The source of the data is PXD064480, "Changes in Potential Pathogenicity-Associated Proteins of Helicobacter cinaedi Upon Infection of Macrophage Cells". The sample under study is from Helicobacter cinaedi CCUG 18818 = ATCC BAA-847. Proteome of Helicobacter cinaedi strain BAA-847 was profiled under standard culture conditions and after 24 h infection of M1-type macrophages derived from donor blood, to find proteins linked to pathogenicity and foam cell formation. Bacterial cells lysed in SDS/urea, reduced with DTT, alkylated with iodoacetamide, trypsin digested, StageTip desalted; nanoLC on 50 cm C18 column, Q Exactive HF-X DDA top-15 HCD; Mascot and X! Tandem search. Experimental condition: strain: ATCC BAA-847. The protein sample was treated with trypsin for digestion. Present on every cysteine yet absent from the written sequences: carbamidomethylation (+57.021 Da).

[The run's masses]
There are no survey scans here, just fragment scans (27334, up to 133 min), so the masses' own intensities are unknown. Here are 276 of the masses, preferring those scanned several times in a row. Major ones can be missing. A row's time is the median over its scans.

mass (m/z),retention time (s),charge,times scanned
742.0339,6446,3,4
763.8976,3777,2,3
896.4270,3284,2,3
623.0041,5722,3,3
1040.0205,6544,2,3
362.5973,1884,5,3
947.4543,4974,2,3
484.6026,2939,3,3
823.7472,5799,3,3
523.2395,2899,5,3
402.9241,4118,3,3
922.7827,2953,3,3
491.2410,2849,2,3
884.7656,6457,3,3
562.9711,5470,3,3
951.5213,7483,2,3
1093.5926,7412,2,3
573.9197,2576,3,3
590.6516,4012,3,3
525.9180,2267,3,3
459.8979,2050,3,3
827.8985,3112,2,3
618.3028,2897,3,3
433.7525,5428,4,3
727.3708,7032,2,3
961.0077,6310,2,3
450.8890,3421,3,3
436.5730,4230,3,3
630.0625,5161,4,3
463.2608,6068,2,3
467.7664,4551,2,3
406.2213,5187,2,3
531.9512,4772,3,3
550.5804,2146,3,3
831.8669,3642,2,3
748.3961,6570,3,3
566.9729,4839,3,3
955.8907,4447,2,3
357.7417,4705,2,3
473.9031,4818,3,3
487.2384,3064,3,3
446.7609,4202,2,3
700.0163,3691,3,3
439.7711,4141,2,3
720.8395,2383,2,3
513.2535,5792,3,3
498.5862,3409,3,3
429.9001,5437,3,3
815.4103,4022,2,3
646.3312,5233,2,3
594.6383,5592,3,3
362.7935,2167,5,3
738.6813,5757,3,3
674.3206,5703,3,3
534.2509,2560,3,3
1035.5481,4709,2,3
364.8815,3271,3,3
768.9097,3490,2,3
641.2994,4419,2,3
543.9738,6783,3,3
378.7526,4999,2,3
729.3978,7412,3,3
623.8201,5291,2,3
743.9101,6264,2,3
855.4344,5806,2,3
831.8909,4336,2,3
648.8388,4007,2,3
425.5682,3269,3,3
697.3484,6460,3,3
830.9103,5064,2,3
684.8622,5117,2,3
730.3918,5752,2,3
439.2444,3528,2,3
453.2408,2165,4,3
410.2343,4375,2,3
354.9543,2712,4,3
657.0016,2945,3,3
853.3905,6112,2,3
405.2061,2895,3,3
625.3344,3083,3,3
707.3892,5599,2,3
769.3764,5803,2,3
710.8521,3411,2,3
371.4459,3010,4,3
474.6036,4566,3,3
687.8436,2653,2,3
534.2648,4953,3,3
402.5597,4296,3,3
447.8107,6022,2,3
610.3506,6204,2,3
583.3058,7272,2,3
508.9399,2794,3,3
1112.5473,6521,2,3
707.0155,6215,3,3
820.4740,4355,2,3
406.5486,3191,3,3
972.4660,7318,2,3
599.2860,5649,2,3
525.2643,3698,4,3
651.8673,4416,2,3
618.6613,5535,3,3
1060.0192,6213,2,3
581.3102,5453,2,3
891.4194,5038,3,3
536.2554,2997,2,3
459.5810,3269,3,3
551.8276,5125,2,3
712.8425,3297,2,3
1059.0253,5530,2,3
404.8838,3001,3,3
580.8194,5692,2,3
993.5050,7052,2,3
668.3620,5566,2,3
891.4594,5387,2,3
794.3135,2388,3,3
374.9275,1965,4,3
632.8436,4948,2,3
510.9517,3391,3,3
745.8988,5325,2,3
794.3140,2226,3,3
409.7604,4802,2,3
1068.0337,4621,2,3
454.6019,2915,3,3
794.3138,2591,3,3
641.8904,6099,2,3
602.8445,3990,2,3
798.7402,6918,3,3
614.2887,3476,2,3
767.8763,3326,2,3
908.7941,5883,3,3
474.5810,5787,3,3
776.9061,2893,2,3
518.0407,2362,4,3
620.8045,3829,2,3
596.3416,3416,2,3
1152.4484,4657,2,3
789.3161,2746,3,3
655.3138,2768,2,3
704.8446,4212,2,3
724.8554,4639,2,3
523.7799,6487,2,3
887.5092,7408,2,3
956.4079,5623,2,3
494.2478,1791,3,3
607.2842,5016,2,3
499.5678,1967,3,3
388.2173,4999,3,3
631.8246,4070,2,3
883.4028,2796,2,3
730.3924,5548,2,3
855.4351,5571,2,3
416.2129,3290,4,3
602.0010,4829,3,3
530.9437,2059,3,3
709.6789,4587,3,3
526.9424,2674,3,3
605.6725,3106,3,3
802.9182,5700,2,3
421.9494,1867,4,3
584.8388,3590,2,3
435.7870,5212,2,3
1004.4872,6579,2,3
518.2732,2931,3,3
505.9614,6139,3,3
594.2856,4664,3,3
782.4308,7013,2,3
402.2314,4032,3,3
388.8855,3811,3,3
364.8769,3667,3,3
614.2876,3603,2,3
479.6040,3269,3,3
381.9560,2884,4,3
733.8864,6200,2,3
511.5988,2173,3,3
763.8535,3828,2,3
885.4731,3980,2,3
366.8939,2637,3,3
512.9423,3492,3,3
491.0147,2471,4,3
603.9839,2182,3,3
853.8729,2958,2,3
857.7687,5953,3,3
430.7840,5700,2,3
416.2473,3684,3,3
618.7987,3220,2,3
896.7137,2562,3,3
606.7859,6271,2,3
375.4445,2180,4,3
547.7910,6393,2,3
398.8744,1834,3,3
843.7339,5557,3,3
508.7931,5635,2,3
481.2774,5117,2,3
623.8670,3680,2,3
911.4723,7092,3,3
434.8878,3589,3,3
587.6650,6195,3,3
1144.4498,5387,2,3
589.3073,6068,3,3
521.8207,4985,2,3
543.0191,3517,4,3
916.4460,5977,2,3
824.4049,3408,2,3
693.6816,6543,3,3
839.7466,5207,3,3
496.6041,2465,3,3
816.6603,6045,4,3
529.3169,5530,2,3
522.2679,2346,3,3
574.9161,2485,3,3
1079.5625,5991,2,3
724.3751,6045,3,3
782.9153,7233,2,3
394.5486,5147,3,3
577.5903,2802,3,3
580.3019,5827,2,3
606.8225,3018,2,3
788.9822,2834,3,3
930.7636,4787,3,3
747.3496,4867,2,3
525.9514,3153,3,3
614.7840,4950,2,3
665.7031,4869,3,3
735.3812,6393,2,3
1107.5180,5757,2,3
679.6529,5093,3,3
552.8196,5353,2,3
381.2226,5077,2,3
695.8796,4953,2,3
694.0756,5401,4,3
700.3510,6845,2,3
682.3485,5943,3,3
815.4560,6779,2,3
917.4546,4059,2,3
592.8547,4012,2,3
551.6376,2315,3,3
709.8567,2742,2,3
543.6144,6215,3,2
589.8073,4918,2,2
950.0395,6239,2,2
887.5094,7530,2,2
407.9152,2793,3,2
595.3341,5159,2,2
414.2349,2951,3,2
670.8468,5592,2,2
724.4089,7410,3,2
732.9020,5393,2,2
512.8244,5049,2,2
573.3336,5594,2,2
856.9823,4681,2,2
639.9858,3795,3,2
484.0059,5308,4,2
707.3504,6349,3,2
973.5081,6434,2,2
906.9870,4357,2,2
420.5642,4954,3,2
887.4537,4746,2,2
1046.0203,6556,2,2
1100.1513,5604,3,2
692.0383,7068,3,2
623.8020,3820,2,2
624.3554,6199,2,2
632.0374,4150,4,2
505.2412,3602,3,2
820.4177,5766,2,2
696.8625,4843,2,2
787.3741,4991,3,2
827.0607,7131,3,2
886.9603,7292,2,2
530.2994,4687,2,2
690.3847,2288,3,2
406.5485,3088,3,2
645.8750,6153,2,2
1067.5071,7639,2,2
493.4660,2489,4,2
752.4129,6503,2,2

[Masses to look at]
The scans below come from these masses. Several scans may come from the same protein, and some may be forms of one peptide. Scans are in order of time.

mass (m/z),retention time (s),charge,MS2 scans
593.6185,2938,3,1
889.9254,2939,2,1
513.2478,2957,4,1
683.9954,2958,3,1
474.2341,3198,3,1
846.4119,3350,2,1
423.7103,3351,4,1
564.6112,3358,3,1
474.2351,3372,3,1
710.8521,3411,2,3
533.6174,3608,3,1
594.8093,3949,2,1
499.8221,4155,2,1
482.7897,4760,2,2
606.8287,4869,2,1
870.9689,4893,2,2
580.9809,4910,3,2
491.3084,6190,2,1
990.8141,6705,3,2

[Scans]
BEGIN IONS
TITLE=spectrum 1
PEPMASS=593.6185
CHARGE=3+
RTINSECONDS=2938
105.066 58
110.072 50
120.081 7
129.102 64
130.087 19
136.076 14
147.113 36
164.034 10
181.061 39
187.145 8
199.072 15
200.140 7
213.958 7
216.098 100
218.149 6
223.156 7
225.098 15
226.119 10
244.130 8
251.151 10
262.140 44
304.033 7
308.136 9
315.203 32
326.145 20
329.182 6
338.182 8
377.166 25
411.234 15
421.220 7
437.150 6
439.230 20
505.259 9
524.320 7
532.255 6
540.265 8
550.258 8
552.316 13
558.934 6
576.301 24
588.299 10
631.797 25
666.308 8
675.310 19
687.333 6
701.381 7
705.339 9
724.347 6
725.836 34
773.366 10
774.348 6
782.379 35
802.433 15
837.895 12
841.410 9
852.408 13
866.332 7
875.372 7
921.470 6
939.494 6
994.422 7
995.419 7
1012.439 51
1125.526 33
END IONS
Candidate sequences: {"SQITSHICFEAKDDK": "99%"}
Fragment assignments:
Imm-H 110.072
Imm-F 120.081
y1-H2O+ 129.102
y1-NH3+ 130.087
y1+ 147.113
b2-NH3+ 199.072
int. AK 200.140
b2+ 216.098
int. HI-CO 223.156
int. SH 225.098
y2-H2O+ 244.130
int. HI 251.151
y2+ 262.140
int. TSH-H2O 308.136
int. TSH 326.145
b3+ 329.182
int. SHI 338.182
y3+ 377.166
int. CFE 437.150
int. ITSH 439.230
y4+ 505.259
y5+ 576.301
y10++ 631.797
y11-H2O++ 666.308
y11++ 675.310
y6-H2O+ 687.333
y6+ 705.339
y12++ 725.836
y13-H2O++ 773.366
y13++ 782.379
y14-NH3++ 837.895
y7+ 852.408
y8-H2O+ 994.422
y8-NH3+ 995.419
y8+ 1012.439
y9+ 1125.526

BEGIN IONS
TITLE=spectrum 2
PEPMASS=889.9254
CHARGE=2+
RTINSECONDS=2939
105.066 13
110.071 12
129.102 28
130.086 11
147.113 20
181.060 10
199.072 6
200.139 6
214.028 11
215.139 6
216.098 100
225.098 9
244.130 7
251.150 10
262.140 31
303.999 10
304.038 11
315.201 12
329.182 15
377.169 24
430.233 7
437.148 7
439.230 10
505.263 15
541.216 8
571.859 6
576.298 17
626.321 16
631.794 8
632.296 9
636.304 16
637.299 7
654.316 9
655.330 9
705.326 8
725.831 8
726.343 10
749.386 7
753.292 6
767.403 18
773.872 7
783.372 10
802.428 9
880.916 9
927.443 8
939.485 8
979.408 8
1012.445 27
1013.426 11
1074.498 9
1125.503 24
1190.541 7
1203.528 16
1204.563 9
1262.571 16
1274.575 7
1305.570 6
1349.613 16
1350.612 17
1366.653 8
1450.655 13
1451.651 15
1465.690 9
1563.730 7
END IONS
Same neutral mass as scan 1, at another charge and at about the same time. The peaks in common include that scan's y2+, y3+, y4+, y5+, y8+, y9+, y10++ and y12++.
Candidate sequences: {"SQITSHICFEAKDDK": "99%"}
Fragment assignments:
Imm-H 110.071
y1-H2O+ 129.102
y1-NH3+ 130.086
y1+ 147.113
b2-NH3+ 199.072
int. AK 200.139
int. IT 215.139
b2+ 216.098
int. SH 225.098
y2-H2O+ 244.130
int. HI 251.150
y2+ 262.140
b3+ 329.182
y3+ 377.169
b4+ 430.233
int. CFE 437.148
int. ITSH 439.230
y4+ 505.263
y5+ 576.298
a6+ 626.321
y10++ 631.794
y10++ M+1 632.296
b6-H2O+ 636.304
b6-NH3+ 637.299
b6+ 654.316
y12++ 725.831
b7-H2O+ 749.386
b7+ 767.403
y13-NH3++ 773.872
precursor-H2O++ 880.916
b8+ 927.443
y8+ 1012.445
b9+ 1074.498
y9+ 1125.503
b10+ 1203.528
y10+ 1262.571
b11+ 1274.575
y11+ 1349.613
y11+ M+1 1350.612
y12+ 1450.655
y12+ M+1 1451.651
y13+ 1563.730

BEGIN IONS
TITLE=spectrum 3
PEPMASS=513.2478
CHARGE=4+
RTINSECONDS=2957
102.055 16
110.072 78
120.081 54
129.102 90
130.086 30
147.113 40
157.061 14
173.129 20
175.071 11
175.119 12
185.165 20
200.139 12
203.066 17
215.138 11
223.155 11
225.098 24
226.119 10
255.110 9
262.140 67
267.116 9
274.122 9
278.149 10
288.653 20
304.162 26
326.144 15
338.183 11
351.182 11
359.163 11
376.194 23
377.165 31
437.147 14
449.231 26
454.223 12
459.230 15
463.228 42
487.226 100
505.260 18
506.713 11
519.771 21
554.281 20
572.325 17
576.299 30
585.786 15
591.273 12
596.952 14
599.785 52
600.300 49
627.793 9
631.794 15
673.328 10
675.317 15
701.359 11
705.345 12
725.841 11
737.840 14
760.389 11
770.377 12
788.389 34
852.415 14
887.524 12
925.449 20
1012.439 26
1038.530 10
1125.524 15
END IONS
Relative to scan 2, this peptide measures about 271.13 Da heavier. The peaks in common include that scan's y2+, y3+, y4+, y5+, y8+, y9+, y10++ and y12++. Shifted by that mass: that scan's b2+ to 487.226 (b4+ here), b4+ to 701.359 (b6+ here), b6+ to 925.449 (b8+ here), b7+ to 1038.530 (b9+ here).
Candidate sequences: {"DRSQITSHICFEAKDDK": "99%"}
Fragment assignments:
Imm-E 102.055
Imm-H 110.072
Imm-F 120.081
y1-H2O+ 129.102
y1-NH3+ 130.086
y1+ 147.113
int. AK 200.139
int. IT 215.138
int. SH 225.098
b2-NH3+ 255.110
y2+ 262.140
int. IC 274.122
y5++ 288.653
int. TSH 326.144
int. SHI 338.183
b6++ 351.182
b3+ 359.163
y3+ 377.165
int. CFE 437.147
b8-H2O++ 454.223
a4+ 459.230
b8++ 463.228
b4+ 487.226
y4+ 505.260
b9++ 519.771
y5+ 576.299
b10-NH3++ 591.273
b15+++ 596.952
b10++ 599.785
y10++ 631.794
y11++ 675.317
b6+ 701.359
y6+ 705.345
y12++ 725.841
b12++ 737.840
a7+ 760.389
b7-H2O+ 770.377
b7+ 788.389
y7+ 852.415
b8+ 925.449
y8+ 1012.439
b9+ 1038.530
y9+ 1125.524

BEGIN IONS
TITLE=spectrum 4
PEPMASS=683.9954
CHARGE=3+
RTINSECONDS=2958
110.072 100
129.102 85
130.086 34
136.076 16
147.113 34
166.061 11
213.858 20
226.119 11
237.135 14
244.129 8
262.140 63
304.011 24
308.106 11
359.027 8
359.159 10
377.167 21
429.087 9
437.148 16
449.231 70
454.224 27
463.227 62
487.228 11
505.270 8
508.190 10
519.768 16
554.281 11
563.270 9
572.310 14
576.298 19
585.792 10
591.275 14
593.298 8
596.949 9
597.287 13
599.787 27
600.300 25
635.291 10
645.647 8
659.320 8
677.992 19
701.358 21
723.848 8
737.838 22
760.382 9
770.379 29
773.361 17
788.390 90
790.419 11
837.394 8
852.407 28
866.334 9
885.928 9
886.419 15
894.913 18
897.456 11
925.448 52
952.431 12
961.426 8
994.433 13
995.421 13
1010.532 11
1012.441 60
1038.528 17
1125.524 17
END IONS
Same neutral mass as scan 3, at another charge and at about the same time. Recurring here: that scan's y1+, y2+, y3+, y4+, y5+, y7+, y8+ and y9+.
Candidate sequences: {"DRSQITSHICFEAKDDK": "99%"}
Fragment assignments:
Imm-H 110.072
y1-H2O+ 129.102
y1-NH3+ 130.086
y1+ 147.113
y2-H2O+ 244.129
y2+ 262.140
int. CF 308.106
y3-H2O+ 359.159
y3+ 377.167
int. CFE 437.148
b8-H2O++ 454.224
b8++ 463.227
b4+ 487.228
y4+ 505.270
b9++ 519.768
y9++ 563.270
y5+ 576.298
b10-NH3++ 591.275
b10++ 599.787
b5+ 600.300
y16+++ 645.647
precursor-H2O+++ 677.992
b6+ 701.358
b12++ 737.838
b7-H2O+ 770.379
b13++ 773.361
b7+ 788.390
b14++ 837.394
y7+ 852.407
b15-H2O++ 885.928
b15-NH3++ 886.419
b15++ 894.913
a8+ 897.456
b8+ 925.448
b16++ 952.431
y8-H2O+ 994.433
y8-NH3+ 995.421
a9+ 1010.532
y8+ 1012.441
b9+ 1038.528
y9+ 1125.524

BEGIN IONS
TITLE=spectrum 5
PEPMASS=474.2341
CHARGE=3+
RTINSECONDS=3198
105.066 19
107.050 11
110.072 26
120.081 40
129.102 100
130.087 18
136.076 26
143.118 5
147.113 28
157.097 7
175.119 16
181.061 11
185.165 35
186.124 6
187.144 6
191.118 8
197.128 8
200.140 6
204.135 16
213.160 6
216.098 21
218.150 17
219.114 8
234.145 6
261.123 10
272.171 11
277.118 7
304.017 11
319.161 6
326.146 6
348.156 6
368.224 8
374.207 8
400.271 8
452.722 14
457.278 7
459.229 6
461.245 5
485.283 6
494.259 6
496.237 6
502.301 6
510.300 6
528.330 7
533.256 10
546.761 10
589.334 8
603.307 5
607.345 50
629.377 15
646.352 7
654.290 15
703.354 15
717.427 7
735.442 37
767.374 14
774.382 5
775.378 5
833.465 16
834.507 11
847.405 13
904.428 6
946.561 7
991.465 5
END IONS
Compared with scan 1, this peptide measures about 358.15 Da lighter. Shared peaks include that scan's b2+ and y1+. Shifted by that mass, divided by the ion's charge: scan 1's y5+ to 218.150 (y2+ here), y7+ to 494.259 (y4+ here), y8+ to 654.290 (y5+ here), y9+ to 767.374 (y6+ here), y10++ to 452.722 (y7++ here).
Candidate sequences: {"SQITSHICFEAK": "99%"}
Fragment assignments:
Imm-H 110.072
Imm-F 120.081
y1-H2O+ 129.102
y1-NH3+ 130.087
y1+ 147.113
b2+ 216.098
y2+ 218.150
int. TSH 326.146
int. FEA 348.156
y7++ 452.722
y4+ 494.259
y8++ 496.237
y9++ 546.761
y10++ 603.307
y5+ 654.290
y6+ 767.374
y7+ 904.428
y8+ 991.465
Apparently also in the isolation window: KAFELGFTQKPR, 3+, precursor 474.60. Ions: y1+ 175.119, b2+ 200.140, y2+ 272.171, b5+ 589.334, y5+ 629.377, b6+ 646.352, y7+ 833.465

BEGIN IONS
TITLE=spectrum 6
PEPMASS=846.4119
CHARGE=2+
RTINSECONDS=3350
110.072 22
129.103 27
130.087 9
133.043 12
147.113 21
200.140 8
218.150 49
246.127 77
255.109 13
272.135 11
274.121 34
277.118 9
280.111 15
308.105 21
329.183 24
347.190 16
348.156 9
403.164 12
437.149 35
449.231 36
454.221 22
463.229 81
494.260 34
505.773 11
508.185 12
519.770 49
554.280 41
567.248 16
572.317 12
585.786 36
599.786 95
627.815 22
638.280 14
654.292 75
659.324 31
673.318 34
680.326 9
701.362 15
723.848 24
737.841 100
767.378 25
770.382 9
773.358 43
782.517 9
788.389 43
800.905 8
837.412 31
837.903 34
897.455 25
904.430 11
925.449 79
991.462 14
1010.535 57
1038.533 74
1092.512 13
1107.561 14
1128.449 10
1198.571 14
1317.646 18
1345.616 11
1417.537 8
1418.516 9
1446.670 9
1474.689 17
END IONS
Relative to scan 5, this peptide measures about 271.13 Da heavier. The peaks in common include that scan's y1+, y2+, y4+, y5+, y6+, y7+ and y8+.
Candidate sequences: {"DRSQITSHICFEAK": "99%"}
Fragment assignments:
Imm-H 110.072
y1-H2O+ 129.103
y1-NH3+ 130.087
Imm-C(cam) 133.043
y1+ 147.113
y2-H2O+ 200.140
y2+ 218.150
int. IC-CO 246.127
b2-NH3+ 255.109
b2+ 272.135
int. IC 274.121
int. FE 277.118
int. CF-CO 280.111
int. CF 308.105
y3-H2O+ 329.183
y3+ 347.190
int. FEA 348.156
int. CFE 437.149
b8-H2O++ 454.221
b8++ 463.229
y4+ 494.260
int. CFEA 508.185
b9++ 519.770
b10++ 599.786
y5+ 654.292
b11++ 673.318
b6+ 701.362
b12++ 737.841
y6+ 767.378
b7-H2O+ 770.382
b13++ 773.358
b7+ 788.389
precursor-H2O++ 837.412
precursor-NH3++ 837.903
a8+ 897.455
y7+ 904.430
b8+ 925.449
y8+ 991.462
a9+ 1010.535
b9+ 1038.533
y9+ 1092.512
b10+ 1198.571
b11+ 1345.616
b12+ 1474.689

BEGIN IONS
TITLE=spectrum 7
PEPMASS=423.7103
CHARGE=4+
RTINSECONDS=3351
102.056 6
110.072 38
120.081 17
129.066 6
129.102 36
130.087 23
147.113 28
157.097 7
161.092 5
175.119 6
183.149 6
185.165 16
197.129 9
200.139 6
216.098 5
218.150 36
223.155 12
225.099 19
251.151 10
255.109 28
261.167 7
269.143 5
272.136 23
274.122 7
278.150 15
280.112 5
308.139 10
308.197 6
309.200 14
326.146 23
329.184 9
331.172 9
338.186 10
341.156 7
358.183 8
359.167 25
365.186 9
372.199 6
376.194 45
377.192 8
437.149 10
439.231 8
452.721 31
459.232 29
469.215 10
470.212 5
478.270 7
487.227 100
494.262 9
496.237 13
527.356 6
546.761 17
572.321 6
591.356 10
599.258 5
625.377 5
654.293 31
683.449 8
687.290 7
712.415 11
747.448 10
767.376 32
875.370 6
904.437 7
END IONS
Same neutral mass as scan 6, in a different charge state and at about the same time. The peaks in common include that scan's b2+, y1+, y2+, y4+, y5+, y6+ and y7+.
Candidate sequences: {"DRSQITSHICFEAK": "99%"}
Fragment assignments:
Imm-E 102.056
Imm-H 110.072
Imm-F 120.081
y1-H2O+ 129.102
y1-NH3+ 130.087
y1+ 147.113
y2-H2O+ 200.139
int. SQ 216.098
y2+ 218.150
int. HI-CO 223.155
int. SH 225.099
int. HI 251.151
b2-NH3+ 255.109
b2+ 272.136
int. IC 274.122
int. TSH 326.146
y3-H2O+ 329.184
a3+ 331.172
b3-H2O+ 341.156
b3+ 359.167
int. RSQ 372.199
int. CFE 437.149
int. ITSH 439.231
y7++ 452.721
a4+ 459.232
b4-H2O+ 469.215
b4+ 487.227
y4+ 494.262
y8++ 496.237
y9++ 546.761
y5+ 654.293
y6+ 767.376
y7+ 904.437

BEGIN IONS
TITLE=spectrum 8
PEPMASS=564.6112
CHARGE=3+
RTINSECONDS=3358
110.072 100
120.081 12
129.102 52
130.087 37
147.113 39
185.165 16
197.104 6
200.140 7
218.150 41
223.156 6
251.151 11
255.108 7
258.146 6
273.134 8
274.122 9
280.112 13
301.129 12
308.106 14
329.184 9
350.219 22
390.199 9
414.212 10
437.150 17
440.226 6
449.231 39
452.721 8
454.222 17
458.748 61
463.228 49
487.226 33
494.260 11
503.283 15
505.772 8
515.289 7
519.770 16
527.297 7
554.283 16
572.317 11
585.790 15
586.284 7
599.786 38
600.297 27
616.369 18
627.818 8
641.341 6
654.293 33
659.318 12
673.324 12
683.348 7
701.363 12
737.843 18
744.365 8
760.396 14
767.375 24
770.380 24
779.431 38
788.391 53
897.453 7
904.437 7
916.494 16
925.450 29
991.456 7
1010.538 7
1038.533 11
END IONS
The same neutral mass as scan 7, at another charge and at about the same time. Shared peaks include that scan's b4+, y1+, y2+, y4+, y5+, y6+, y7+ and y7++.
Candidate sequences: {"DRSQITSHICFEAK": "99%"}
Fragment assignments:
Imm-H 110.072
Imm-F 120.081
y1-H2O+ 129.102
y1-NH3+ 130.087
y1+ 147.113
y2-H2O+ 200.140
y2+ 218.150
int. HI-CO 223.156
int. HI 251.151
b2-NH3+ 255.108
int. IC 274.122
int. CF-CO 280.112
int. CF 308.106
y3-H2O+ 329.184
int. CFE 437.150
y7++ 452.721
b8-H2O++ 454.222
b8++ 463.228
b4+ 487.226
y4+ 494.260
b9++ 519.770
b10++ 599.786
y5+ 654.293
b11++ 673.324
b6-H2O+ 683.348
b6+ 701.363
b12++ 737.843
a7+ 760.396
y6+ 767.375
b7-H2O+ 770.380
b7+ 788.391
a8+ 897.453
y7+ 904.437
b8+ 925.450
a9+ 1010.538
b9+ 1038.533
Apparently also in the isolation window: VLHYLLNEK, 2+, precursor 564.83. Ions: b3+ 350.219, y3+ 390.199, y4+ 503.283, y5+ 616.369, y6+ 779.431, y7+ 916.494

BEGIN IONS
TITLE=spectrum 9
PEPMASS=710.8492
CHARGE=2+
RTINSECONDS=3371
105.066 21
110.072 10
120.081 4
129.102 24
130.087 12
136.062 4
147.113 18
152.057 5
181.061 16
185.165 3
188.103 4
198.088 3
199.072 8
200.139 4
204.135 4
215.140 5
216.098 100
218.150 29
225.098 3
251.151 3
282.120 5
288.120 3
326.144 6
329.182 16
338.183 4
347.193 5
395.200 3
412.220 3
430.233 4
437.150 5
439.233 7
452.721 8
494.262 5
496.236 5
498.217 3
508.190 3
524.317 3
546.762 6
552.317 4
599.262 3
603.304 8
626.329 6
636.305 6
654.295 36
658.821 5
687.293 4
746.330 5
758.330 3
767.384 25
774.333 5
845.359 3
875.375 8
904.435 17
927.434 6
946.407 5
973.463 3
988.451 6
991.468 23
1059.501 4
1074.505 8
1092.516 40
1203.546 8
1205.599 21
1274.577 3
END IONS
The same neutral mass as scan 5, at another charge, but 3 min later. The peaks in common include scan 5's y5+, y6+, y7+, y7++, y8+, y8++, y9++ and y10++.
Candidate sequences: {"SQITSHICFEAK": "99%"}
Fragment assignments:
Imm-H 110.072
Imm-F 120.081
y1-H2O+ 129.102
y1-NH3+ 130.087
y1+ 147.113
a2+ 188.103
b2-H2O+ 198.088
b2-NH3+ 199.072
y2-H2O+ 200.139
int. IT 215.140
b2+ 216.098
y2+ 218.150
int. SH 225.098
int. HI 251.151
int. TSH 326.144
b3+ 329.182
int. SHI 338.183
y3+ 347.193
b4-H2O+ 412.220
b4+ 430.233
int. CFE 437.150
int. ITSH 439.233
y7++ 452.721
y4+ 494.262
y8++ 496.236
int. SHIC 498.217
int. CFEA 508.190
y9++ 546.762
y10++ 603.304
b6-H2O+ 636.305
y5+ 654.295
y11-NH3++ 658.821
y6+ 767.384
y7+ 904.435
b8+ 927.434
y8-H2O+ 973.463
y8+ 991.468
b9+ 1074.505
y9+ 1092.516
b10+ 1203.546
y10+ 1205.599
b11+ 1274.577

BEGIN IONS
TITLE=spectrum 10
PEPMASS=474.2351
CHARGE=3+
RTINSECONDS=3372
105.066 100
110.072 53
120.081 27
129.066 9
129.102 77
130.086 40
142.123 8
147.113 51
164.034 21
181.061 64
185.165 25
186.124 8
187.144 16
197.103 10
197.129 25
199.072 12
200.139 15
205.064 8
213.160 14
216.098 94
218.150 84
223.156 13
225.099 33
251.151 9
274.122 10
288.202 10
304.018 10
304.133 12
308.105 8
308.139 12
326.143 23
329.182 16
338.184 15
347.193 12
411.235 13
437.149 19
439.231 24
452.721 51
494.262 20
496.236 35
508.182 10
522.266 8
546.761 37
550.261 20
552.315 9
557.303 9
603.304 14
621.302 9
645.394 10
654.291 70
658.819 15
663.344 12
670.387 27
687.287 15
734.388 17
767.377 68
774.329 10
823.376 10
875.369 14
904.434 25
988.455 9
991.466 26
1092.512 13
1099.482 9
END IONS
Same neutral mass as scan 9, at another charge and at about the same time. Shared peaks include that scan's y6+, y7+, y7++, y8+, y8++, y9+, y9++ and y10++.
Candidate sequences: {"SQITSHICFEAK": "99%"}
Fragment assignments:
Imm-H 110.072
Imm-F 120.081
y1-H2O+ 129.102
y1-NH3+ 130.086
y1+ 147.113
int. SH-CO 197.103
b2-NH3+ 199.072
y2-H2O+ 200.139
b2+ 216.098
y2+ 218.150
int. HI-CO 223.156
int. SH 225.099
int. HI 251.151
int. IC 274.122
int. CF 308.105
b3+ 329.182
int. SHI 338.184
y3+ 347.193
int. CFE 437.149
int. ITSH 439.231
y7++ 452.721
y4+ 494.262
y8++ 496.236
int. CFEA 508.182
y9++ 546.761
y10++ 603.304
y5+ 654.291
y11-NH3++ 658.819
y6+ 767.377
y7+ 904.434
y8+ 991.466
y9+ 1092.512

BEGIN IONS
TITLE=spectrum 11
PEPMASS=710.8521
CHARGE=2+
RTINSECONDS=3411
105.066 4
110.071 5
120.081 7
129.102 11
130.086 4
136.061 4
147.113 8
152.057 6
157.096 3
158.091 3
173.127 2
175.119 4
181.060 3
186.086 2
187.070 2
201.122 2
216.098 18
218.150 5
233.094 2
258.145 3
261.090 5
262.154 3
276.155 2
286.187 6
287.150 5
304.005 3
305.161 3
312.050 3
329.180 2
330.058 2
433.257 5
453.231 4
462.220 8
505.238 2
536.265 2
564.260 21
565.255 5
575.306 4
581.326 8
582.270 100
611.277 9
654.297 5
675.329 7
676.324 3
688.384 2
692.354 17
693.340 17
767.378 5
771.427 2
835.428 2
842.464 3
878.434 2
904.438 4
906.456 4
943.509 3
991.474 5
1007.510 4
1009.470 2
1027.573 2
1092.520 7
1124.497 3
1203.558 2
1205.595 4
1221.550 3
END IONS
The same precursor as scan 9. The peaks in common include scan 9's y1+, y2+, y5+, y6+, y7+, y8+, y9+ and y10+.
Candidate sequences: {"SQITSHICFEAK": "99%"}
Fragment assignments:
Imm-H 110.071
Imm-F 120.081
y1-H2O+ 129.102
y1-NH3+ 130.086
y1+ 147.113
y2-NH3+ 201.122
b2+ 216.098
y2+ 218.150
b3+ 329.180
y5+ 654.297
y6+ 767.378
y7+ 904.438
y8+ 991.474
y9+ 1092.520
b10+ 1203.558
y10+ 1205.595
Apparently also in the isolation window: ISPDMDKDEMLK, 2+, precursor 711.34. Ions: y7+ 878.434, y8+ 1009.470, y9+ 1124.497, y10+ 1221.550

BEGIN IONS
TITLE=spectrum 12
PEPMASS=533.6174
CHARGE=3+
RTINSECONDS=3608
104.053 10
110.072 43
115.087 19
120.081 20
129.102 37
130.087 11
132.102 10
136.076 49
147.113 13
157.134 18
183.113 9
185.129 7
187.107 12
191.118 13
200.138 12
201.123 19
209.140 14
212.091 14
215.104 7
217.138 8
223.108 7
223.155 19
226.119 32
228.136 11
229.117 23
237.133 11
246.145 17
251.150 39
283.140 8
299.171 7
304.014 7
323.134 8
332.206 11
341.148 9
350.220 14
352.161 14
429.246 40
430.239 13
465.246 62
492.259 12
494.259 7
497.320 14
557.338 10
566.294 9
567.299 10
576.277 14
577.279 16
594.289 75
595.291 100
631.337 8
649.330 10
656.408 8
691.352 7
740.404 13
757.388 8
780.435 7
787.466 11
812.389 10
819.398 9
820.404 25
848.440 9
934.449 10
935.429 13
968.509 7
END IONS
Candidate sequences: {"HVDIPSYMVKPGQK": "99%"}
Fragment assignments:
Imm-M 104.053
Imm-H 110.072
y1-H2O+ 129.102
y1-NH3+ 130.087
Imm-Y 136.076
y1+ 147.113
a2+ 209.140
b2+ 237.133
int. PGQ 283.140
b3+ 352.161
y4+ 429.246
b4+ 465.246
y5+ 557.338
b6+ 649.330
y6+ 656.408
b7+ 812.389

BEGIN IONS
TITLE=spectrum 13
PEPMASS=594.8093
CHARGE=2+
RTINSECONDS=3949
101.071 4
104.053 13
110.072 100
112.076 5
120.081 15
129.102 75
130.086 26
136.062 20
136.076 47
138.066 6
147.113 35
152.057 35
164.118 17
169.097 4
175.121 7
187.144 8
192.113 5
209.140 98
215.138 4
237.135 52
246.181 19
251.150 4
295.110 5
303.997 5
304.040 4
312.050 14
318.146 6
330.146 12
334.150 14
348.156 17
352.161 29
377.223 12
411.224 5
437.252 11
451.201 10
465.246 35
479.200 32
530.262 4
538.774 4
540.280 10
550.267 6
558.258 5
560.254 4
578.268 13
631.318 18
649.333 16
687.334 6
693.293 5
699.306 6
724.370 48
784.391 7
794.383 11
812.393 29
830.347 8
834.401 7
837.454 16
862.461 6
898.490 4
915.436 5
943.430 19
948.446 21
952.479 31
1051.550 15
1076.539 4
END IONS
Relative to scan 12, the neutral mass is about 410.23 Da lighter. The peaks in common include that scan's b2+, b3+, b4+, b6+, b7+ and y1+. Moved by the same mass: that scan's y6+ to 246.181 (y2+ here).
Candidate sequences: {"HVDIPSYMVK": "99%"}
Fragment assignments:
Imm-M 104.053
Imm-H 110.072
y1-H2O+ 129.102
y1-NH3+ 130.086
Imm-Y 136.076
y1+ 147.113
a2+ 209.140
b2+ 237.135
y2+ 246.181
int. YM 295.110
int. PSY-H2O 330.146
b3-H2O+ 334.150
int. PSY 348.156
b3+ 352.161
y3+ 377.223
a4+ 437.252
b4+ 465.246
y4+ 540.280
int. PSYMV 578.268
b6-H2O+ 631.318
b6+ 649.333
y6+ 724.370
b7-H2O+ 794.383
b7+ 812.393
y7+ 837.454
a8+ 915.436
b8+ 943.430
y8+ 952.479
y9+ 1051.550

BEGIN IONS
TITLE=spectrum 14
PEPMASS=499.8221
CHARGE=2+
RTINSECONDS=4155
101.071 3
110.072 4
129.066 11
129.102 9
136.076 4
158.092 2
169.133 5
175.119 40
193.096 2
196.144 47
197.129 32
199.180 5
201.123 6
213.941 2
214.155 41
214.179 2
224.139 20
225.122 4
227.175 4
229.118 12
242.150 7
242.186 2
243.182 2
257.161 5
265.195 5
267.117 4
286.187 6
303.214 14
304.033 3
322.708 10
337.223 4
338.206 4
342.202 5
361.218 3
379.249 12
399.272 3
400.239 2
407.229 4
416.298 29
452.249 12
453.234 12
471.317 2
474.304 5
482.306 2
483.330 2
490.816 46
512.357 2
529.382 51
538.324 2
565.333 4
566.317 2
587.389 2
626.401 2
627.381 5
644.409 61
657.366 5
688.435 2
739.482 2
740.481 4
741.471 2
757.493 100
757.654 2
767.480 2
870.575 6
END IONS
Candidate sequences: {"QILDIIKR": "99%"}
Fragment assignments:
a1+ 101.071
y1-NH3+ 158.092
y1+ 175.119
int. IL-CO 199.180
int. LD-CO 201.123
a2+ 214.155
b2-H2O+ 224.139
b2-NH3+ 225.122
int. IL 227.175
int. LD 229.118
b2+ 242.150
int. IK 242.186
y4++ 265.195
y2-NH3+ 286.187
y2+ 303.214
y5++ 322.708
b3-H2O+ 337.223
b3-NH3+ 338.206
int. ILD 342.202
y6++ 379.249
y3-NH3+ 399.272
y3+ 416.298
b4-H2O+ 452.249
b4-NH3+ 453.234
precursor-H2O++ 490.816
y4-NH3+ 512.357
y4+ 529.382
b5-H2O+ 565.333
b5-NH3+ 566.317
y5-H2O+ 626.401
y5-NH3+ 627.381
y5+ 644.409
y6-H2O+ 739.482
y6+ 757.493
y7+ 870.575

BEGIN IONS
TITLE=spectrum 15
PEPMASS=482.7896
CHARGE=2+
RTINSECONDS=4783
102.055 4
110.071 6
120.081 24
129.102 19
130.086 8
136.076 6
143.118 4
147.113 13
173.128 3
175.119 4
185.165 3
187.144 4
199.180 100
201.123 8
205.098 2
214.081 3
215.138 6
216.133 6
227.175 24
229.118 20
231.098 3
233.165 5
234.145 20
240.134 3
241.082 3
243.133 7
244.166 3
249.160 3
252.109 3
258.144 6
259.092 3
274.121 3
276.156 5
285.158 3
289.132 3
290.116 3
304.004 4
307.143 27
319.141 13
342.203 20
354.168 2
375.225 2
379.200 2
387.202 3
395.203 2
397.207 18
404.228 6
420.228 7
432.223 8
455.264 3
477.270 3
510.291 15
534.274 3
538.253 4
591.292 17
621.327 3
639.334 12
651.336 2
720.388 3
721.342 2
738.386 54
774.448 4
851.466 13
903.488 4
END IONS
Candidate sequences: {"LIVELYSK": "99%"}
Fragment assignments:
Imm-E 102.055
y1-H2O+ 129.102
y1-NH3+ 130.086
Imm-Y 136.076
y1+ 147.113
a2+ 199.180
y2-H2O+ 216.133
b2+ 227.175
y2+ 234.145
int. IVE 342.203
y3-H2O+ 379.200
y3+ 397.207
y4+ 510.291
y5-H2O+ 621.327
y5+ 639.334
y6-H2O+ 720.388

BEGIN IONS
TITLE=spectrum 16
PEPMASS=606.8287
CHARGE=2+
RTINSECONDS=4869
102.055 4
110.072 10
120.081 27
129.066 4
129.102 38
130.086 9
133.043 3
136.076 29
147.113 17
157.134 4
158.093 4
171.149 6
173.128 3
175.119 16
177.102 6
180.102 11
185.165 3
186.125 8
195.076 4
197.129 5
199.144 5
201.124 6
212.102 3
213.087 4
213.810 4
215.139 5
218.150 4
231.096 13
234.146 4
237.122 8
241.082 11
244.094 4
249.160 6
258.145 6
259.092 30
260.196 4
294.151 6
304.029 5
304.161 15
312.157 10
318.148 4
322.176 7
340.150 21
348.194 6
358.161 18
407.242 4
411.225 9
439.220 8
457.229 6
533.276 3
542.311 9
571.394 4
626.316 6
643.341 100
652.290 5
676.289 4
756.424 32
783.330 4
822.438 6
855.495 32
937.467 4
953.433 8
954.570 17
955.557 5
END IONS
Candidate sequences: {"EEVVIPIEER": "99%"}
Fragment assignments:
a1+ 102.055
y1-NH3+ 158.093
int. VV-CO 171.149
y1+ 175.119
int. VV 199.144
a2+ 231.096
b2-H2O+ 241.082
b2+ 259.092
y2+ 304.161
y5++ 322.176
b3-H2O+ 340.150
b3+ 358.161
b4-H2O+ 439.220
b4+ 457.229
y9++ 542.311
y5-NH3+ 626.316
y5+ 643.341
y6+ 756.424
y7+ 855.495
y8+ 954.570

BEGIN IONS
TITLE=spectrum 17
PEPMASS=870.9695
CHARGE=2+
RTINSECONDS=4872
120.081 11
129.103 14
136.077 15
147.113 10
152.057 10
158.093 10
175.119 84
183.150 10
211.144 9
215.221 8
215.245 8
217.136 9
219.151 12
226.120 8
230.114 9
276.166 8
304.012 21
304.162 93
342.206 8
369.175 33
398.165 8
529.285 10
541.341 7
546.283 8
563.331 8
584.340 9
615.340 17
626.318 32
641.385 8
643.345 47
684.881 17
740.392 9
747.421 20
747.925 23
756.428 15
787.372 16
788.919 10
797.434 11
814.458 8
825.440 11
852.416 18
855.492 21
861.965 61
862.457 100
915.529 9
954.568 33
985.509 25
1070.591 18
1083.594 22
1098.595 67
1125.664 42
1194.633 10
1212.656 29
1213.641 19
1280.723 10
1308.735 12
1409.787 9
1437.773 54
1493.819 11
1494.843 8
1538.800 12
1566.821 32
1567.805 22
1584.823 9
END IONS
Relative to scan 16, the neutral mass is about 528.28 Da heavier. Recurring here: that scan's y1+, y2+, y5+, y6+, y7+ and y8+. Moved by the same mass: that scan's b2+ to 787.372 (b6+ here), b4+ to 985.509 (b8+ here).
Candidate sequences: {"FPQREEVVIPIEER": "99%"}
Fragment assignments:
Imm-F 120.081
y1-NH3+ 158.093
y1+ 175.119
int. IP-CO 183.150
int. IP 211.144
a2+ 217.136
int. PQ 226.120
y2+ 304.162
b4+ 529.285
y4+ 546.283
y5-NH3+ 626.318
y5+ 643.345
y11++ 684.881
y12-NH3++ 740.392
y6+ 756.428
b6+ 787.372
y13-NH3++ 788.919
y13++ 797.434
y7+ 855.492
precursor-H2O++ 861.965
precursor-NH3++ 862.457
y8+ 954.568
b8+ 985.509
y9+ 1083.594
b9+ 1098.595
y10-H2O+ 1194.633
y10+ 1212.656
b11+ 1308.735
a12+ 1409.787
b12+ 1437.773
b13+ 1566.821

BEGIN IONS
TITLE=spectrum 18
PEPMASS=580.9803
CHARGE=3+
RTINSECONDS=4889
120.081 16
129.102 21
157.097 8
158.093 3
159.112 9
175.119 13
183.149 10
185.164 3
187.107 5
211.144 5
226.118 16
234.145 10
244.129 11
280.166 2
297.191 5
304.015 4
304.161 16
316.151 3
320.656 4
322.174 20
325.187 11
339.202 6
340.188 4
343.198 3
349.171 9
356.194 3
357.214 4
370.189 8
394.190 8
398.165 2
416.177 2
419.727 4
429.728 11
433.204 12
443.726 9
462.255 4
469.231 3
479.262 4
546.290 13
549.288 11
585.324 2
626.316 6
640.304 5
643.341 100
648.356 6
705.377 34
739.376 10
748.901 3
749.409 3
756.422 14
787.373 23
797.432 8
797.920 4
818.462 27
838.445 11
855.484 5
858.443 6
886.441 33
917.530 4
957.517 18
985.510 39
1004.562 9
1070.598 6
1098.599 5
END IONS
The same neutral mass as scan 17, at another charge and at about the same time. Recurring here: scan 17's b8+, b9+, y1+, y2+, y4+, y5+, y6+ and y13++.
Candidate sequences: {"FPQREEVVIPIEER": "99%"}
Fragment assignments:
Imm-F 120.081
y1-NH3+ 158.093
y1+ 175.119
int. IP-CO 183.149
int. IP 211.144
int. PQ 226.118
y2+ 304.161
y5++ 322.174
int. PIE 340.188
b6++ 394.190
y3-NH3+ 416.177
y3+ 433.204
b7++ 443.726
int. PIEE 469.231
y4+ 546.290
y5-NH3+ 626.316
int. PQREE 640.304
y5+ 643.341
int. PQREEV 739.376
y12++ 748.901
y6+ 756.422
b6+ 787.373
y13++ 797.432
a7+ 858.443
b7+ 886.441
a8+ 957.517
b8+ 985.510
a9+ 1070.598
b9+ 1098.599

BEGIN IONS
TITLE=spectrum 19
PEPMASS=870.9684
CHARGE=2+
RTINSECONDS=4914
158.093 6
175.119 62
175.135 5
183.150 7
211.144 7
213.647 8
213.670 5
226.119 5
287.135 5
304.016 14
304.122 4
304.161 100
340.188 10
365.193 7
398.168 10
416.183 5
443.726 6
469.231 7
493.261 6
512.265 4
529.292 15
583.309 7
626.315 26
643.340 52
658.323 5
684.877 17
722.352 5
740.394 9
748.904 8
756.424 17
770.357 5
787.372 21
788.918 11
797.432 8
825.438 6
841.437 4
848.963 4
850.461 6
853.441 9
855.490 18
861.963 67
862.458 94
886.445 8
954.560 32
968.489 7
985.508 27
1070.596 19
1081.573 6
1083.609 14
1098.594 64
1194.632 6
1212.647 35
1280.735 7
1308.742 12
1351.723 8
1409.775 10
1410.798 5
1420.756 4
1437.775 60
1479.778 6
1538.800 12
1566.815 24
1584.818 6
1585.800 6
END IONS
Same precursor as scan 17. Shared peaks include that scan's y5+, y6+, y7+, y8+, y9+, y10+, y11++ and y13++.
Candidate sequences: {"FPQREEVVIPIEER": "99%"}
Fragment assignments:
y1-NH3+ 158.093
y1+ 175.119
int. IP-CO 183.150
int. IP 211.144
int. PQ 226.119
y2-NH3+ 287.135
y2+ 304.161
int. PIE 340.188
b7++ 443.726
int. PIEE 469.231
b8++ 493.261
b4-NH3+ 512.265
b4+ 529.292
y5-NH3+ 626.315
y5+ 643.340
y11++ 684.877
y12-NH3++ 740.394
y12++ 748.904
y6+ 756.424
b6+ 787.372
y13-NH3++ 788.918
y13++ 797.432
y7+ 855.490
precursor-H2O++ 861.963
precursor-NH3++ 862.458
b7+ 886.445
y8+ 954.560
b8-NH3+ 968.489
b8+ 985.508
a9+ 1070.596
b9-NH3+ 1081.573
y9+ 1083.609
b9+ 1098.594
y10-H2O+ 1194.632
y10+ 1212.647
a11+ 1280.735
b11+ 1308.742
y11-NH3+ 1351.723
a12+ 1409.775
b12-NH3+ 1420.756
b12+ 1437.775
y12-NH3+ 1479.778
b13+ 1566.815

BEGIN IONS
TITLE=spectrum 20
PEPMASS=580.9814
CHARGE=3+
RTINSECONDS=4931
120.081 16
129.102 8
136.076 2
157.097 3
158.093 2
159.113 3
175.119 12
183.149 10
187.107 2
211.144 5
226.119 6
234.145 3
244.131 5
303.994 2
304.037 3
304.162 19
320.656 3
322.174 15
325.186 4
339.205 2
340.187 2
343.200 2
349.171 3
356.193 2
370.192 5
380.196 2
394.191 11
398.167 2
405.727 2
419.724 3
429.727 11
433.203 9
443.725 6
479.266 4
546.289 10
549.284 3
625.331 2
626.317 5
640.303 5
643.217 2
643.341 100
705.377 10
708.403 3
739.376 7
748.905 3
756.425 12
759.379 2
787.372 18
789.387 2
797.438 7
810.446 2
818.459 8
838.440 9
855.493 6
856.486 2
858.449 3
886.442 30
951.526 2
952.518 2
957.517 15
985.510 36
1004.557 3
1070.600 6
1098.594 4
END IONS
The same neutral mass as scan 19, at another charge and at about the same time. The peaks in common include scan 19's b9+, y1+, y2+, y5+, y6+, y7+, y12++ and y13++.
Candidate sequences: {"FPQREEVVIPIEER": "99%"}
Fragment assignments:
Imm-F 120.081
y1-NH3+ 158.093
y1+ 175.119
int. IP-CO 183.149
int. IP 211.144
int. PQ 226.119
y2+ 304.162
y5++ 322.174
int. PIE 340.187
b6++ 394.191
y3+ 433.203
b7++ 443.725
y4+ 546.289
y5-H2O+ 625.331
y5-NH3+ 626.317
int. PQREE 640.303
y5+ 643.341
int. PQREEV 739.376
y12++ 748.905
y6+ 756.425
a6+ 759.379
b6+ 787.372
y13++ 797.438
y7+ 855.493
a7+ 858.449
b7+ 886.442
a8+ 957.517
b8+ 985.510
a9+ 1070.600
b9+ 1098.594

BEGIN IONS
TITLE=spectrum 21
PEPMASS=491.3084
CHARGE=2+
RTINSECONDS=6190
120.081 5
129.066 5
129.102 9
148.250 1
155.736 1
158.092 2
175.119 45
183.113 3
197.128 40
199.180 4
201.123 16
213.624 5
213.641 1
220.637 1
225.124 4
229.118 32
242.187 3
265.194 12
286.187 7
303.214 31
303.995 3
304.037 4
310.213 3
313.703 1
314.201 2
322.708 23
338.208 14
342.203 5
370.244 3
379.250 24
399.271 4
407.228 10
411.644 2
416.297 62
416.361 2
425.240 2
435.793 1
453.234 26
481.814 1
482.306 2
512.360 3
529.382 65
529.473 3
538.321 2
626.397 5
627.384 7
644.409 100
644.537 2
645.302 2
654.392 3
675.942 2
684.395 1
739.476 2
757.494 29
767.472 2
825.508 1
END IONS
Relative to scan 14, the neutral mass is about 17.03 Da lighter. Recurring here: scan 14's y2+, y3+, y4+, y4++, y5+, y5++, y6+ and y6++. Moved by the same mass: that scan's b2+ to 225.124.
Candidate sequences: {"[Gln->pyro-Glu]-QILDIIKR": "99%"}
Fragment assignments:
y1-NH3+ 158.092
y1+ 175.119
a2+ 197.128
int. LD-CO 201.123
b2+ 225.124
int. LD 229.118
int. IK 242.187
y4++ 265.194
y2-NH3+ 286.187
y2+ 303.214
a3+ 310.213
y5-H2O++ 313.703
y5++ 322.708
b3+ 338.208
int. ILD 342.203
y6-H2O++ 370.244
y6++ 379.250
y3-NH3+ 399.271
y3+ 416.297
a4+ 425.240
y7++ 435.793
b4+ 453.234
precursor-H2O++ 482.306
y4-NH3+ 512.360
y4+ 529.382
y5-H2O+ 626.397
y5-NH3+ 627.384
y5+ 644.409
y6-H2O+ 739.476
y6+ 757.494

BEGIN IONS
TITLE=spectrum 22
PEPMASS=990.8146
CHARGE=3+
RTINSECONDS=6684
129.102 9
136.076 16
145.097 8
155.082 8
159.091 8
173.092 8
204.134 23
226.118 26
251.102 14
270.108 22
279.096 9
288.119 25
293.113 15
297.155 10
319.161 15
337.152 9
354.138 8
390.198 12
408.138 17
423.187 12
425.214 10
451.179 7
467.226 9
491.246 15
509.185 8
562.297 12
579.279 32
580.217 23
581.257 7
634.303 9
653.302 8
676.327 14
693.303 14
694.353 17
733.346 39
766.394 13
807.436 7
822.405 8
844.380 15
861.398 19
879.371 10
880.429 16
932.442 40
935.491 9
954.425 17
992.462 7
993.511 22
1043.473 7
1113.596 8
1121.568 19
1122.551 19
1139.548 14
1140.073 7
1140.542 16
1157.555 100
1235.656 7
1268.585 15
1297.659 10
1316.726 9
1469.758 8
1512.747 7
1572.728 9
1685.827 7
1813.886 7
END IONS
Candidate sequences: {"ATDYEIWLESHINIQPQAQGNATAN[Deamidated]GK": "99%"}
Fragment assignments:
y1-H2O+ 129.102
Imm-Y 136.076
a2+ 145.097
b2-H2O+ 155.082
Imm-W 159.091
b2+ 173.092
y2+ 204.134
int. QP 226.118
int. DY-CO 251.102
b3-H2O+ 270.108
int. DY 279.096
b3+ 288.119
int. YE 293.113
int. PQA 297.155
y3+ 319.161
int. ESH 354.138
y4+ 390.198
int. DYE 408.138
a4+ 423.187
int. QPQA 425.214
b4+ 451.179
int. LESH 467.226
y5+ 491.246
int. TDYE 509.185
y12++ 579.279
b5+ 580.217
y13-H2O++ 634.303
y7+ 676.327
b6+ 693.303
y8+ 733.346
y9-NH3+ 844.380
y9+ 861.398
y10+ 932.442
b8+ 992.462
y11-NH3+ 1043.473
y21++ 1139.548
y12-NH3+ 1140.542
y12+ 1157.555
y13-NH3+ 1268.585
y15+ 1512.747
b13+ 1572.728
b14+ 1685.827
b15+ 1813.886

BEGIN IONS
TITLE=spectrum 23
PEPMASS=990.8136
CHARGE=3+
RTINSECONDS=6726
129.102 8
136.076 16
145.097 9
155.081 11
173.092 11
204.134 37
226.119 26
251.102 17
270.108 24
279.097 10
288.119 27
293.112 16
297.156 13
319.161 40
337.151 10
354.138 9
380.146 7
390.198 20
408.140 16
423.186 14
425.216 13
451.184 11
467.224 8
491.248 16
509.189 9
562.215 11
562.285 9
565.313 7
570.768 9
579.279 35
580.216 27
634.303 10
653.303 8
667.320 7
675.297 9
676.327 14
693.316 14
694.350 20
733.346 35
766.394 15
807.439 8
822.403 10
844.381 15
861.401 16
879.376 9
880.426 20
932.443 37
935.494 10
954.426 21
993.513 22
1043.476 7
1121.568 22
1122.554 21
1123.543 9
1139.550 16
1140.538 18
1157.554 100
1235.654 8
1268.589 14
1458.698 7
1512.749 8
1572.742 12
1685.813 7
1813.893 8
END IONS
The same precursor as scan 22. Shared peaks include scan 22's y7+, y8+, y9+, y10+, y12+, y12++, y15+ and y21++.
Candidate sequences: {"ATDYEIWLESHINIQPQAQGNATAN[Deamidated]GK": "99%"}
Fragment assignments:
y1-H2O+ 129.102
Imm-Y 136.076
a2+ 145.097
b2-H2O+ 155.081
b2+ 173.092
y2+ 204.134
int. QP 226.119
int. DY-CO 251.102
b3-H2O+ 270.108
int. DY 279.097
b3+ 288.119
int. YE 293.112
int. PQA 297.156
y3+ 319.161
int. ESH 354.138
int. TDY 380.146
y4+ 390.198
int. DYE 408.140
a4+ 423.186
int. QPQA 425.216
b4+ 451.184
int. LESH 467.224
y5+ 491.248
int. TDYE 509.189
b5-H2O+ 562.215
y6+ 562.285
y12-NH3++ 570.768
y12++ 579.279
b5+ 580.216
y13-H2O++ 634.303
b6-H2O+ 675.297
y7+ 676.327
b6+ 693.316
y8+ 733.346
y9-NH3+ 844.381
y9+ 861.401
b7+ 879.376
y10+ 932.443
y11-NH3+ 1043.476
y21++ 1139.550
y12-NH3+ 1140.538
y12+ 1157.554
y13-NH3+ 1268.589
b12+ 1458.698
y15+ 1512.749
b13+ 1572.742
b14+ 1685.813
b15+ 1813.893

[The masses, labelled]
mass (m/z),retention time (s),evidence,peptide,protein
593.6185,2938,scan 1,SQITSHICFEAKDDK,dnaN
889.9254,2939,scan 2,SQITSHICFEAKDDK,dnaN
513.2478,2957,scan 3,DRSQITSHICFEAKDDK,dnaN
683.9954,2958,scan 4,DRSQITSHICFEAKDDK,dnaN
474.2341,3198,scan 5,SQITSHICFEAK,dnaN
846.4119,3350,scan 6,DRSQITSHICFEAK,dnaN
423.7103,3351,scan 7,DRSQITSHICFEAK,dnaN
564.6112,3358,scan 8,DRSQITSHICFEAK,dnaN
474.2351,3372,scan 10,SQITSHICFEAK,dnaN
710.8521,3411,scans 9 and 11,SQITSHICFEAK,dnaN
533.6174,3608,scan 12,HVDIPSYMVKPGQK,rpsD
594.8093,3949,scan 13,HVDIPSYMVK,rpsD
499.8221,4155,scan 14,QILDIIKR,dnaN
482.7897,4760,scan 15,LIVELYSK,rpsD
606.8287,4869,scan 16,EEVVIPIEER,rpsD
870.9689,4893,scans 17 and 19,FPQREEVVIPIEER,rpsD
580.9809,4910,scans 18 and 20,FPQREEVVIPIEER,rpsD
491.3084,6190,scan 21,[Gln->pyro-Glu]-QILDIIKR,dnaN
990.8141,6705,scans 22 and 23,ATDYEIWLESHINIQPQAQGNATAN[Deamidated]GK,dnaN

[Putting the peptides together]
- Scans 1, 2, 3, 4, 5, 6, 7, 8, 9, 10, 11, 14, 21, 22 and 23: 6 peptides of Beta sliding clamp (dnaN, A0AAI8QI88). These scans cover residues 25-41 and 46-80 of its 353 residues.
- Scans 12, 13, 15, 16, 17, 18, 19 and 20: 5 peptides of Small ribosomal subunit protein uS4 (rpsD, A0AAI8QGD9). These scans cover residues 131-144 and 187-208 of its 208 residues.